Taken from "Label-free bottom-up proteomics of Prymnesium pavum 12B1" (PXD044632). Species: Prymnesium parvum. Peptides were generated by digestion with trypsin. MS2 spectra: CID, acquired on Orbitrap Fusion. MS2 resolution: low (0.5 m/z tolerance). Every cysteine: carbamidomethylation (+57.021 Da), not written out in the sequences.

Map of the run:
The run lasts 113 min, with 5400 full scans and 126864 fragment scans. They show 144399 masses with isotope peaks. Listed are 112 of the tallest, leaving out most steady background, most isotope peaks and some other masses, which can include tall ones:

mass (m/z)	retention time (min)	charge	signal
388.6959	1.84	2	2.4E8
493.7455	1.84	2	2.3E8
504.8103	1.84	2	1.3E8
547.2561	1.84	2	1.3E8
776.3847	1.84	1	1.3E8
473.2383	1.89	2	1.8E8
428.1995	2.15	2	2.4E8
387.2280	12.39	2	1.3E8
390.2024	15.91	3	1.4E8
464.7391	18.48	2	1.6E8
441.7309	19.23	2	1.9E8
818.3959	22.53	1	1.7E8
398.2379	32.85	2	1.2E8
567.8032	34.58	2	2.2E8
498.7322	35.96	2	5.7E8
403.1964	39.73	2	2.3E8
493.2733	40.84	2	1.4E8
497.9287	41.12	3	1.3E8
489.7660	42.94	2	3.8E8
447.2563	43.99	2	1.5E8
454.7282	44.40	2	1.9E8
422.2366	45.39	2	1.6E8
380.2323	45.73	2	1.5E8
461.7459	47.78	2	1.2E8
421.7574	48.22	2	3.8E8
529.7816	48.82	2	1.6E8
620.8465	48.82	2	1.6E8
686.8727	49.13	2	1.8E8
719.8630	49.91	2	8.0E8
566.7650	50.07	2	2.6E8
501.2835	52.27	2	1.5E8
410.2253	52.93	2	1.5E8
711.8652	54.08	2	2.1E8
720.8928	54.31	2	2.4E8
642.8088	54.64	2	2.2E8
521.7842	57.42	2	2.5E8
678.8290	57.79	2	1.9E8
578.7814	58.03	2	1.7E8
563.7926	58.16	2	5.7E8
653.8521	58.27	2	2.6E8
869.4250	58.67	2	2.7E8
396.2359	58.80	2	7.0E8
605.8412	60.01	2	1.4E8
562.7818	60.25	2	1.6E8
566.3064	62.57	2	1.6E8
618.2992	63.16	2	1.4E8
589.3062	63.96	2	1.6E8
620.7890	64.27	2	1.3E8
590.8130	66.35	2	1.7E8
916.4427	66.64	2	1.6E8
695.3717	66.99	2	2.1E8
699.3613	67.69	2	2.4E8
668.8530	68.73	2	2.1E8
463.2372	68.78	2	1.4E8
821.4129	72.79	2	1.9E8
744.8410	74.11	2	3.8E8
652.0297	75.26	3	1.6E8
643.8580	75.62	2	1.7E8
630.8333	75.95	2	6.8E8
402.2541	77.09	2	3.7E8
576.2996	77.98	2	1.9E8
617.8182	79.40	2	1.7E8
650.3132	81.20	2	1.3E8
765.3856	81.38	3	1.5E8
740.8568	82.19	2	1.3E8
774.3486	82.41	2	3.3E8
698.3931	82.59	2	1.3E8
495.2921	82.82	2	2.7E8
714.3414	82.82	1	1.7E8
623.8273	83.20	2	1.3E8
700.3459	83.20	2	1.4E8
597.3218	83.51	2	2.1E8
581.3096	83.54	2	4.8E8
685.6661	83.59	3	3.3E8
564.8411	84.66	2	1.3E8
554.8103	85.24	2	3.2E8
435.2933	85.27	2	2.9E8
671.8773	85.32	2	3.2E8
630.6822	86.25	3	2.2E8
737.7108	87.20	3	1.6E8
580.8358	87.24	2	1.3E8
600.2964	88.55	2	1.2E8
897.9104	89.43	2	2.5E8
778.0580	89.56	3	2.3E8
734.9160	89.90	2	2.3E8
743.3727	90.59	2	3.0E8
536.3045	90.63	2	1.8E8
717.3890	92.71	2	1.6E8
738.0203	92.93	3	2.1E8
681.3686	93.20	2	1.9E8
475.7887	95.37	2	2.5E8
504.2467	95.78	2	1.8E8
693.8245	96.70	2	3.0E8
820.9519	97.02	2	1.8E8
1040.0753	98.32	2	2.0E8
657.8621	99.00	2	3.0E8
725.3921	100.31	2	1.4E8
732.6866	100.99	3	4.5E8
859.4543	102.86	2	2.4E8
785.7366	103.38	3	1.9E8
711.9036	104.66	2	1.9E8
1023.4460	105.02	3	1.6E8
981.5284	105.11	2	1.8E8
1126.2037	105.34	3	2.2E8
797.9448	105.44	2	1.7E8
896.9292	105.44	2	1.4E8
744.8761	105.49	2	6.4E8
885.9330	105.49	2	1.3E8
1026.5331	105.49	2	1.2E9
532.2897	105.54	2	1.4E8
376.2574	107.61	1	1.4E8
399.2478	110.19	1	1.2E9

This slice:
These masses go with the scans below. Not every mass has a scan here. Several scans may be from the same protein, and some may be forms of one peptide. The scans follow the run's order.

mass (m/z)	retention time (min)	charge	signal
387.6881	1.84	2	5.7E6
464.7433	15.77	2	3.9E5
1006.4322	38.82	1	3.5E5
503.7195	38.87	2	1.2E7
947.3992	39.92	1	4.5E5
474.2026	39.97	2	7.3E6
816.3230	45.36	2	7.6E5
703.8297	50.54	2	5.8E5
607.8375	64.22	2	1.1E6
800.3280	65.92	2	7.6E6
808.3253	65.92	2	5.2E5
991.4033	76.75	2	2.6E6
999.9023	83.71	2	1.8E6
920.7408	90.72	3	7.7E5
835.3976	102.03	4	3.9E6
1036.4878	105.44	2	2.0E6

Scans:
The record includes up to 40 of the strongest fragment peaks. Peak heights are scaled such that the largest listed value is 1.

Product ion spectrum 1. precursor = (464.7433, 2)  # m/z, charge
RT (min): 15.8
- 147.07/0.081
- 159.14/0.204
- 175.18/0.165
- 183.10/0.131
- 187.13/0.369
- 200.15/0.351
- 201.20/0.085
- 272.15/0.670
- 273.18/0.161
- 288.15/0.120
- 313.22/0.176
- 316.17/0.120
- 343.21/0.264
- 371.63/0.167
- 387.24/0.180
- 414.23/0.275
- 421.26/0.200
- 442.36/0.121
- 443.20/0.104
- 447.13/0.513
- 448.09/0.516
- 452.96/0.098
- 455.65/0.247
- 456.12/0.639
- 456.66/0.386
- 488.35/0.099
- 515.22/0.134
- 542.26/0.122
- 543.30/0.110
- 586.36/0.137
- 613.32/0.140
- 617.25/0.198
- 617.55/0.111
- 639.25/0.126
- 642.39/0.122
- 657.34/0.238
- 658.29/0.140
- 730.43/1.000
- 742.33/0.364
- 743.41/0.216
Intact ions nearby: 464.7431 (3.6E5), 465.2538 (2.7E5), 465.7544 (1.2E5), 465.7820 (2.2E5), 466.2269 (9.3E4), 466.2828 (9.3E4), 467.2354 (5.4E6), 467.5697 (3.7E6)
Identified fragments:
175.18,y1
272.15,y2
343.21,y3
414.23,y4
542.26,y5
613.32,y6
742.33,y7
421.26,y8++
187.13,b2
316.17,b3
387.24,b4
515.22,b5
586.36,b6
657.34,b7
639.25,b7-H2O
159.14,a2
288.15,a3
456.12,precursor-H2O++
456.66,precursor-NH3++
743.41,y7 M+1
Possible peptides:
- SVEAQAAPR (99%)
Source protein: Plastid lipid-associated protein/fibrillin conserved domain-containing protein (AB1Y20_007157, A0AB34IWV8)

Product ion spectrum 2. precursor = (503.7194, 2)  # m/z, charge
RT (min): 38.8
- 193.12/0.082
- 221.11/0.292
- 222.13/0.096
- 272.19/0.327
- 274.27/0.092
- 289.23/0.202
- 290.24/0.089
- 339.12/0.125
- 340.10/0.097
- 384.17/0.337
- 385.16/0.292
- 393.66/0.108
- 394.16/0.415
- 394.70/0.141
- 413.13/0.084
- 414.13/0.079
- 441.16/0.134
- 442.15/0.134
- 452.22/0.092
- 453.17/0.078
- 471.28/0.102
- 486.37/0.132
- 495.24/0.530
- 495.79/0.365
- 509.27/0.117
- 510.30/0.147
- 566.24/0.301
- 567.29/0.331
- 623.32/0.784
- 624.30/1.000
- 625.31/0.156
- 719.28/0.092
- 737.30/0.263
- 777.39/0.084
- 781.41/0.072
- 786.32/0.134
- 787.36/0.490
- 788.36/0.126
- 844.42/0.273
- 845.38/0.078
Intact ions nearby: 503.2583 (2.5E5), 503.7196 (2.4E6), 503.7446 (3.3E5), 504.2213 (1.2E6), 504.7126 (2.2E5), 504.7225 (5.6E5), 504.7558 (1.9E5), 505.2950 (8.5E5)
Identified fragments:
289.23,y3
452.22,y4
509.27,y5
566.24,y6
623.32,y7
786.32,y8
394.16,y8++
221.11,b2
384.17,b3
441.16,b4
272.19,y3-NH3
193.12,a2
413.13,a4
Possible peptides:
- YGYGGGYGGR (99%)
Source protein: Uncharacterized protein (AB1Y20_014688, A0AB34IBK7)

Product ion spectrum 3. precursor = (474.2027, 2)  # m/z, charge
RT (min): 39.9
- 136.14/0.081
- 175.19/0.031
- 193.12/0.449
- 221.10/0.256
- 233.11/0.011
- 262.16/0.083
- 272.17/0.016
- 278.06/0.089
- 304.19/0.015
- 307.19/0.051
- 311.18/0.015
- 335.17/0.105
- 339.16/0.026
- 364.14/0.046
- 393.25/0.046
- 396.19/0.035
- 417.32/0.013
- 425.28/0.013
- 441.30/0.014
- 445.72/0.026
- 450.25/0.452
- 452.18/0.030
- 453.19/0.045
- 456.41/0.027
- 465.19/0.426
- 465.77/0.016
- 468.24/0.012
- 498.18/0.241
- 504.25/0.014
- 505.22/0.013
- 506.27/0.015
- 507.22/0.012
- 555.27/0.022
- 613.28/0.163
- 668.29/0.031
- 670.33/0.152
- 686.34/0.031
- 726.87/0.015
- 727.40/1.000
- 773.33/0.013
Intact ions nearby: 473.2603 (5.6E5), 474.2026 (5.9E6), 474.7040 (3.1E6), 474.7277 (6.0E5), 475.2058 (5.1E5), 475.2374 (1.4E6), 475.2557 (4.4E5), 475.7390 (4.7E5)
Identified fragments:
175.19,y1
262.16,y2
393.25,y3
450.25,y4
613.28,y5
670.33,y6
727.40,y7
364.14,y7++
445.72,y8++
221.10,b2
278.06,b3
335.17,b4
498.18,b5
555.27,b6
686.34,b7
773.33,b8
668.29,b7-H2O
193.12,a2
465.19,precursor-H2O++
136.14,Imm-Y
Possible peptides:
- GYGGYGMSR (99%)
Source protein: Uncharacterized protein (AB1Y20_014688, A0AB34IBK7)

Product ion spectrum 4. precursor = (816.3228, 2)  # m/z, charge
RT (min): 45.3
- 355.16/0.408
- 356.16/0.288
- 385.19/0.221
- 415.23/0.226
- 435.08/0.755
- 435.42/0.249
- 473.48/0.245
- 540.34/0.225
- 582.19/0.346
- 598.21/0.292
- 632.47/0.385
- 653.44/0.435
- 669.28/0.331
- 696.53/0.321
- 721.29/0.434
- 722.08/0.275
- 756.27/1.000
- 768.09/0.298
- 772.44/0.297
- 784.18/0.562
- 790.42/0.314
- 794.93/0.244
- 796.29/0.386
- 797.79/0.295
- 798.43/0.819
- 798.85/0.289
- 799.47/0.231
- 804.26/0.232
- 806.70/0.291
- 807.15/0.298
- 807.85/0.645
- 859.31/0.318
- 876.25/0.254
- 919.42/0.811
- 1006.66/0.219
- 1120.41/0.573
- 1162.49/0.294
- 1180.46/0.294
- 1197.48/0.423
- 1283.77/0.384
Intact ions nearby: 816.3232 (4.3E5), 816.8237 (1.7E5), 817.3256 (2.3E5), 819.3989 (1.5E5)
Identified fragments:
435.08,y3
582.19,y4
669.28,y5
756.27,y6
919.42,y7
1120.41,y9
1283.77,y10
876.25,b7
1197.48,b10
1180.46,b10-NH3
598.21,a5
807.15,precursor-H2O++
Possible peptides:
- M[Oxidation]NSYNSYSSM[Oxidation]PYR (99%)
Source protein: Uncharacterized protein (AB1Y20_014688, A0AB34IBK7)

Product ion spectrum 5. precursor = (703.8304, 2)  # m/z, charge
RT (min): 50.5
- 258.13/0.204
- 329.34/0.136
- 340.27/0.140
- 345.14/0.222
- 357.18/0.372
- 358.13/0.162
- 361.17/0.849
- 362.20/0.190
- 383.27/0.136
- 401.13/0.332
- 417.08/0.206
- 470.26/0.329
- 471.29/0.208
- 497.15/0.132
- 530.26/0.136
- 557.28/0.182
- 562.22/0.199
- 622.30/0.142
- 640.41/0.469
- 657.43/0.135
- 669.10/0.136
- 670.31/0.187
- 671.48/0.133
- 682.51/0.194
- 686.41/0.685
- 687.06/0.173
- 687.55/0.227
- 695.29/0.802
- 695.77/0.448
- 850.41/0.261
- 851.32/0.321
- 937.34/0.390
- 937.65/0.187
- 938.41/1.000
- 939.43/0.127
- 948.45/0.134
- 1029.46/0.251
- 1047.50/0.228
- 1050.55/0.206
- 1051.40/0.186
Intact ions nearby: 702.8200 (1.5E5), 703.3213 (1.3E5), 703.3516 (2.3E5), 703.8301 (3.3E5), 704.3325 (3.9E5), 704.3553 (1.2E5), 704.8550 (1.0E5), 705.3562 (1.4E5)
Identified fragments:
361.17,y3
850.41,y7
937.34,y8
1050.55,y9
258.13,b3
357.18,b4
470.26,b5
557.28,b6
695.77,precursor-NH3++
362.20,y3 M+1
Possible peptides:
- GAEVISCETVGER (90%)
Source protein: FAD-binding domain-containing protein (AB1Y20_013118, A0AB34IMQ2)

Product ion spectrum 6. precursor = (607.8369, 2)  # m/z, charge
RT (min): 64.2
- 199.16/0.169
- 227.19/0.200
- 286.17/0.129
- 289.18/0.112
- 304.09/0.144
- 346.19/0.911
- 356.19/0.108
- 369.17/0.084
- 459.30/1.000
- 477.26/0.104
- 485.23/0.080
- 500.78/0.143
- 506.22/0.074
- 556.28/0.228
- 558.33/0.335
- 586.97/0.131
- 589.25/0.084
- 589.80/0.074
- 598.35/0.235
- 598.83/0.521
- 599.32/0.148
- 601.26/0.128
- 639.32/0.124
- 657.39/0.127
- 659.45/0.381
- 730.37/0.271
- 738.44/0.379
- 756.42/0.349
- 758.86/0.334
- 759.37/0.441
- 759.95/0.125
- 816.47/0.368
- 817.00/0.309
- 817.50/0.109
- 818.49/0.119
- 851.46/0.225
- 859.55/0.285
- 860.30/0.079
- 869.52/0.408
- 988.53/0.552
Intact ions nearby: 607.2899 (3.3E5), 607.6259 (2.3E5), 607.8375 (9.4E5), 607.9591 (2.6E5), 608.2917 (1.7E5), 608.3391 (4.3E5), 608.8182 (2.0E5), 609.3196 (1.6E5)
Identified fragments:
289.18,y2
346.19,y3
459.30,y4
558.33,y5
659.45,y6
730.37,y7
859.55,y8
988.53,y9
227.19,b2
356.19,b3
485.23,b4
556.28,b5
657.39,b6
756.42,b7
869.52,b8
639.32,b6-H2O
738.44,b7-H2O
851.46,b8-H2O
199.16,a2
598.83,precursor-H2O++
Possible peptides:
- ILEEATVIGNR (99%)
Source protein: FAD-binding domain-containing protein (AB1Y20_013118, A0AB34IMQ2)

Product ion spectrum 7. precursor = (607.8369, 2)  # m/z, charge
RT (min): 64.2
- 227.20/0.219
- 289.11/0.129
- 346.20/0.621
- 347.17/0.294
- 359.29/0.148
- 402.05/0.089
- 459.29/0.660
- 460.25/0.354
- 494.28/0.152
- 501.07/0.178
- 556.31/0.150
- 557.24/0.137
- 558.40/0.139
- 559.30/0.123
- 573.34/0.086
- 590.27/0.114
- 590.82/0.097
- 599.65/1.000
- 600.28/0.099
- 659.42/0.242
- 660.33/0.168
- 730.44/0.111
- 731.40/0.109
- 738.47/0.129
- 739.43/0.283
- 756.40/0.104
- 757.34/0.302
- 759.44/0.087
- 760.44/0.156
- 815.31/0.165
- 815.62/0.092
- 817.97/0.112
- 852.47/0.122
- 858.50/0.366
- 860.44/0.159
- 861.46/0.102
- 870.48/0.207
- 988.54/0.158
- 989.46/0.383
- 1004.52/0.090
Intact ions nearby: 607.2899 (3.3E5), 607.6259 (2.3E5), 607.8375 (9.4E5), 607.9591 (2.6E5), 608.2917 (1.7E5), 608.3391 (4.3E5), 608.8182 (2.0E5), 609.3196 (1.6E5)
Same precursor as scan 6 and at about the same time. The peaks in common include that scan's b7, y2, y3, y4, y5, y6, y7 and y9.
Identified fragments:
289.11,y2
346.20,y3
459.29,y4
558.40,y5
659.42,y6
730.44,y7
988.54,y9
227.20,b2
556.31,b5
756.40,b7
738.47,b7-H2O
Possible peptides:
- ILEEATVIGNR (99%)
Source protein: FAD-binding domain-containing protein (AB1Y20_013118, A0AB34IMQ2)

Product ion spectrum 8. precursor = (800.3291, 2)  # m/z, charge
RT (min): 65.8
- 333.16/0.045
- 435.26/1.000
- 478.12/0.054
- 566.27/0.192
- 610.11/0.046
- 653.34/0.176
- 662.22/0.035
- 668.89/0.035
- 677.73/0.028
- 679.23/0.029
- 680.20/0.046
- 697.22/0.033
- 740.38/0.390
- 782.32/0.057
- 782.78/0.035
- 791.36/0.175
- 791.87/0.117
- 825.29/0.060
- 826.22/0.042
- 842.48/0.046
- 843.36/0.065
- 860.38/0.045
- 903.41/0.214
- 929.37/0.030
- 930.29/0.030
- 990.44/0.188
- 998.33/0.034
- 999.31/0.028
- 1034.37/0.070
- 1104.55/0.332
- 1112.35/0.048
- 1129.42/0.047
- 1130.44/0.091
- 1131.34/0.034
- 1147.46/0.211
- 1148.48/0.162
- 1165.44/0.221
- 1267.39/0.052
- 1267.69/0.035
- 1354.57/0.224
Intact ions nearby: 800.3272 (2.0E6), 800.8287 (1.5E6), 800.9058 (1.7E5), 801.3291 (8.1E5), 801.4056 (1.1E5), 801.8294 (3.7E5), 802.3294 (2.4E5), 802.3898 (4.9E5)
Identified fragments:
435.26,y3
566.27,y4
653.34,y5
740.38,y6
903.41,y7
990.44,y8
1104.55,y9
1267.69,y10
1354.57,y11
677.73,y11++
333.16,b3
610.11,b5
697.22,b6
860.38,b7
1034.37,b9
1165.44,b10
668.89,y11-H2O++
478.12,b4-H2O
679.23,b6-H2O
680.20,b6-NH3
843.36,b7-NH3
929.37,b8-H2O
930.29,b8-NH3
1147.46,b10-H2O
791.36,precursor-H2O++
1148.48,b10-H2O M+1
Possible peptides:
- MNSYNSYSSMPYR (99%)
Source protein: Uncharacterized protein (AB1Y20_014688, A0AB34IBK7)

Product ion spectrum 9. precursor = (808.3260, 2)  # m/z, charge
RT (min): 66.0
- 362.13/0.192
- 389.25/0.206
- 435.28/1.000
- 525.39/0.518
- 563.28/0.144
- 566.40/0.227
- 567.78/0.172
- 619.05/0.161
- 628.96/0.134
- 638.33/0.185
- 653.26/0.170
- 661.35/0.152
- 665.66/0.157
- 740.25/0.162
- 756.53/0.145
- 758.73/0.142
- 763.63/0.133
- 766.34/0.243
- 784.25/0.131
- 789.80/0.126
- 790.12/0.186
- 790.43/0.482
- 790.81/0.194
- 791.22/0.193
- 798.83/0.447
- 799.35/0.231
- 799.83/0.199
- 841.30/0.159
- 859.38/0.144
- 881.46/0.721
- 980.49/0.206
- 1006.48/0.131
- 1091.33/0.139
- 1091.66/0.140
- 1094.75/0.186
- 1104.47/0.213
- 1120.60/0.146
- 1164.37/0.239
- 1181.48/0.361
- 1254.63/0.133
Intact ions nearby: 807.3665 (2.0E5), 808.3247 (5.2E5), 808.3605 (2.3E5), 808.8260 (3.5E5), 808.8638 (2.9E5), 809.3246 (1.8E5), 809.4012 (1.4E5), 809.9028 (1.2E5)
Against scan 4, the neutral mass is about 15.99 Da lighter. Recurring here: scan 4's y3. Shifted by that mass: scan 4's b10 to 1181.48, y4 to 566.40, y5 to 653.26, y6 to 740.25, y9 to 1104.47.
Identified fragments:
435.28,y3
566.40,y4
653.26,y5
740.25,y6
1104.47,y9
1181.48,b10
859.38,b7-NH3
1164.37,b10-NH3
798.83,precursor-H2O++
Possible peptides:
- M[Oxidation]NSYNSYSSMPYR (85%)
Source protein: Uncharacterized protein (AB1Y20_014688, A0AB34IBK7)

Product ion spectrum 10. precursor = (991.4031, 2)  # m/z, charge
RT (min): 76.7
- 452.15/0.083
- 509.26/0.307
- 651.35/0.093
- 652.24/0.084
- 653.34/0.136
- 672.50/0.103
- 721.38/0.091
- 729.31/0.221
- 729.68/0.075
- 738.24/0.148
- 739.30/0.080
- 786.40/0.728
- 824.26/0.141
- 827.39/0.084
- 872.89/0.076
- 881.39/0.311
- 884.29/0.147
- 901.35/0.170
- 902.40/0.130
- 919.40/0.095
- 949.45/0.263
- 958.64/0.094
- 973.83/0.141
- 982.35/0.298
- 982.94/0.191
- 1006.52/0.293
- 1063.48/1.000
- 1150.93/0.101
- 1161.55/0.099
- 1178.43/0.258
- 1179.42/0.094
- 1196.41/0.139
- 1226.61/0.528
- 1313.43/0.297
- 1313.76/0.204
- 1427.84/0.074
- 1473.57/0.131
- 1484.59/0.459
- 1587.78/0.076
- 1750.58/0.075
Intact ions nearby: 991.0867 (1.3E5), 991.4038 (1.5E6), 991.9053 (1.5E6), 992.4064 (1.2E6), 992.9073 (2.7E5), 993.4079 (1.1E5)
Identified fragments:
452.15,y4
509.26,y5
672.50,y6
729.31,y7
786.40,y8
949.45,y9
1006.52,y10
1063.48,y11
1226.61,y12
1313.43,y13
1484.59,y15
824.26,y16++
881.39,y18++
919.40,b9
1196.41,b12
1473.57,b15
1587.78,b17
1750.58,b18
651.35,b7-H2O
738.24,b8-H2O
901.35,b9-H2O
1178.43,b12-H2O
982.35,precursor-H2O++
Possible peptides:
- GYGGYGNSYGGYGGYGGYGR (99%)
Source protein: Uncharacterized protein (AB1Y20_014688, A0AB34IBK7)

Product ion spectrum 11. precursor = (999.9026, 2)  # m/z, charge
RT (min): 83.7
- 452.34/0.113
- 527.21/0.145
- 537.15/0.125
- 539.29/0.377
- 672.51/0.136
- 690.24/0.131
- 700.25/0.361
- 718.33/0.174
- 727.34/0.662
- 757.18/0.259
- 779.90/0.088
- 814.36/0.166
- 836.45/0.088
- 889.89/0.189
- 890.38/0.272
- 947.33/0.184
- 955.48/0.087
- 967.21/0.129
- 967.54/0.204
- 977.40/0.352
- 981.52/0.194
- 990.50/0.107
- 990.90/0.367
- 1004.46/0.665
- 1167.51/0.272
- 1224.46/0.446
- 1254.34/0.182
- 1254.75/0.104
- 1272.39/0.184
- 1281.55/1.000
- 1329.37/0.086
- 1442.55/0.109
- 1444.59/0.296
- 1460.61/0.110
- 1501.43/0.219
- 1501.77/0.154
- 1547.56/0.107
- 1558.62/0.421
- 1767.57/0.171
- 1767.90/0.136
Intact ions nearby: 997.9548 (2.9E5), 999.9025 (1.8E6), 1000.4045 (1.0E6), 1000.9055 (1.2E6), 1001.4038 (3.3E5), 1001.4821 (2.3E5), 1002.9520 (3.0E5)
Identified fragments:
452.34,y4
539.29,y5
727.34,y7
890.38,y8
947.33,y9
1004.46,y10
1167.51,y11
1224.46,y12
1281.55,y13
1444.59,y14
1501.77,y15
1558.62,y16
779.90,y16++
889.89,y18++
718.33,b7
1272.39,b13
1329.37,b14
1460.61,b15
1547.56,b16
1767.57,b18
537.15,b6-H2O
700.25,b7-H2O
757.18,b8-H2O
814.36,b9-H2O
977.40,b10-H2O
1442.55,b15-H2O
527.21,a6
690.24,a7
990.90,precursor-H2O++
Possible peptides:
- YGGYGGYGGYGGYGMSGYGR (99%)
Source protein: Uncharacterized protein (AB1Y20_014688, A0AB34IBK7)

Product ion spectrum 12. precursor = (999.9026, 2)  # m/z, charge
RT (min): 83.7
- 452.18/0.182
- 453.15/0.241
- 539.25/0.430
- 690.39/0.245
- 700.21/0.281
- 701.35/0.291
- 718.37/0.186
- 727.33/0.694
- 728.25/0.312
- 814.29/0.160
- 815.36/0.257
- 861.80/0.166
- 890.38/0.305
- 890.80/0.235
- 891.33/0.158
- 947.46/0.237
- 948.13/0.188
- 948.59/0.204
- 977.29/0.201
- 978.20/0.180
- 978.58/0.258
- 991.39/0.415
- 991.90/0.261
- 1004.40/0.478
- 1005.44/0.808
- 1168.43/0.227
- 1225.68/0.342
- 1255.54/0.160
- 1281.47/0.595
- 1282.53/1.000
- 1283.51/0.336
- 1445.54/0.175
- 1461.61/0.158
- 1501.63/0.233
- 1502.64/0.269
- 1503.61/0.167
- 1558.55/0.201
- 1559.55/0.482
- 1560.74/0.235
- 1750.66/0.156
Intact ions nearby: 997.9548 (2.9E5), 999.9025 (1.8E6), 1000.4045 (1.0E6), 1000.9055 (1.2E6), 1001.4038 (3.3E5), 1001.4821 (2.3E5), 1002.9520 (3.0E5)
Same precursor as scan 11 and at about the same time. Recurring here: that scan's y5, y7, y8, y9, y10, y13, y15 and y16.
Identified fragments:
452.18,y4
539.25,y5
727.33,y7
890.38,y8
947.46,y9
1004.40,y10
1281.47,y13
1501.63,y15
1558.55,y16
718.37,b7
700.21,b7-H2O
814.29,b9-H2O
977.29,b10-H2O
690.39,a7
991.39,precursor-H2O++
728.25,y7 M+1
1502.64,y15 M+1
Possible peptides:
- YGGYGGYGGYGGYGMSGYGR (99%)
Source protein: Uncharacterized protein (AB1Y20_014688, A0AB34IBK7)

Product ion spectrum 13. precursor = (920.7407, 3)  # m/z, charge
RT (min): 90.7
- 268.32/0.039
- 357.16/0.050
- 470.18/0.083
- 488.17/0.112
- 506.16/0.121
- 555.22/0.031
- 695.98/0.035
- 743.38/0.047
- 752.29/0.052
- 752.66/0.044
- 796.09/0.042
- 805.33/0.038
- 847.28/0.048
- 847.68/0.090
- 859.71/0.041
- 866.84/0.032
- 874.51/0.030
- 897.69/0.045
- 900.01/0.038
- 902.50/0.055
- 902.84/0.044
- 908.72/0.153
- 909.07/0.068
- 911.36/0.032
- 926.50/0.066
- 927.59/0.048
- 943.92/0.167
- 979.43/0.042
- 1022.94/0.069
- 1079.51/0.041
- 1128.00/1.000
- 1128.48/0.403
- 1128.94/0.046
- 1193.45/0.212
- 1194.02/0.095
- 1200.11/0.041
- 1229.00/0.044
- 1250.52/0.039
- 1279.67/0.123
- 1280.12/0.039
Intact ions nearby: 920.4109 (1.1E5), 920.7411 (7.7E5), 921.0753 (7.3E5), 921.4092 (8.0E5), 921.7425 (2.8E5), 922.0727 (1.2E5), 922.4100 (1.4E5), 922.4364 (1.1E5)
Identified fragments:
805.33,y13++
943.92,y16++
979.43,y17++
1022.94,y18++
1079.51,y19++
1128.00,y20++
1193.45,y21++
1229.00,y22++
1279.67,y23++
506.16,b5
874.51,b9
357.16,b4-H2O
488.17,b5-H2O
Possible peptides:
- TTTAMPLSAGGYGYGMDNYRYPMSR (90%)
Source protein: Uncharacterized protein (AB1Y20_014688, A0AB34IBK7)

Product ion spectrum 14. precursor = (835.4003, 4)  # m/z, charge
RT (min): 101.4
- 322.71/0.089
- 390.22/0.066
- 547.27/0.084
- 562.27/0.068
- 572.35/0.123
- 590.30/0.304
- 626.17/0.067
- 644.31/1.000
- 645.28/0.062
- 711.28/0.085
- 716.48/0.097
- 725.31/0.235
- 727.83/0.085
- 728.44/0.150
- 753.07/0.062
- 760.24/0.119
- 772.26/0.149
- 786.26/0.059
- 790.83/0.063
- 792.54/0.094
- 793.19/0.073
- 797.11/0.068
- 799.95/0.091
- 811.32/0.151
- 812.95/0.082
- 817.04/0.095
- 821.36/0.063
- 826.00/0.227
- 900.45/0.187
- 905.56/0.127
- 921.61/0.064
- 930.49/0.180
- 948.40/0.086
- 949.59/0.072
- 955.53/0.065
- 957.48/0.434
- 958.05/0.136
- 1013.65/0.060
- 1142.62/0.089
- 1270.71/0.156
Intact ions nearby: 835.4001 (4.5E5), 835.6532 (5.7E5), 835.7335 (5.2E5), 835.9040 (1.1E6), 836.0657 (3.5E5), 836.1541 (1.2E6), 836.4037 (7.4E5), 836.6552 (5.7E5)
Identified fragments: nothing assigned
Possible peptides: unidentified

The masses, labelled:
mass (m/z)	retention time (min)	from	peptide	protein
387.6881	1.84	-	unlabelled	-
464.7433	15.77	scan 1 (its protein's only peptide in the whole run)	SVEAQAAPR	Plastid lipid-associated protein/fibrillin conserved domain-containing protein (A0AB34IWV8) (rests on one peptide)
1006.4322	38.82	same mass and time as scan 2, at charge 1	YGYGGGYGGR	Uncharacterized protein (A0AB34IBK7)
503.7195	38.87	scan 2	YGYGGGYGGR	Uncharacterized protein (A0AB34IBK7)
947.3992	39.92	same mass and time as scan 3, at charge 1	GYGGYGMSR	Uncharacterized protein (A0AB34IBK7)
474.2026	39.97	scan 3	GYGGYGMSR	Uncharacterized protein (A0AB34IBK7)
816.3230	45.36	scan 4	M[Oxidation]NSYNSYSSM[Oxidation]PYR	Uncharacterized protein (A0AB34IBK7)
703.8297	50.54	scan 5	GAEVISCETVGER	FAD-binding domain-containing protein (A0AB34IMQ2)
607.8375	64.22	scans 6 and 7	ILEEATVIGNR	FAD-binding domain-containing protein (A0AB34IMQ2)
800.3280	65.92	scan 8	MNSYNSYSSMPYR	Uncharacterized protein (A0AB34IBK7)
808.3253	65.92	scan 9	M[Oxidation]NSYNSYSSMPYR	Uncharacterized protein (A0AB34IBK7)
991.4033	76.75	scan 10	GYGGYGNSYGGYGGYGGYGR	Uncharacterized protein (A0AB34IBK7)
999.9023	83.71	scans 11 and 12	YGGYGGYGGYGGYGMSGYGR	Uncharacterized protein (A0AB34IBK7)
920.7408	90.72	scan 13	TTTAMPLSAGGYGYGMDNYRYPMSR	Uncharacterized protein (A0AB34IBK7)
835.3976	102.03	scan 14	unlabelled	-
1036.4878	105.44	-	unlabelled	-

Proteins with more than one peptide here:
- Scans 2, 3, 4, 8, 9, 10, 11, 12 and 13: 6 peptides of Uncharacterized protein (AB1Y20_014688, A0AB34IBK7). These scans cover residues 201-235, 270-278, 294-333 and 352-364 of its 371 residues.
- Scans 5, 6 and 7: 2 peptides of FAD-binding domain-containing protein (AB1Y20_013118, A0AB34IMQ2). These scans cover residues 99-109 and 162-174 of its 505 residues.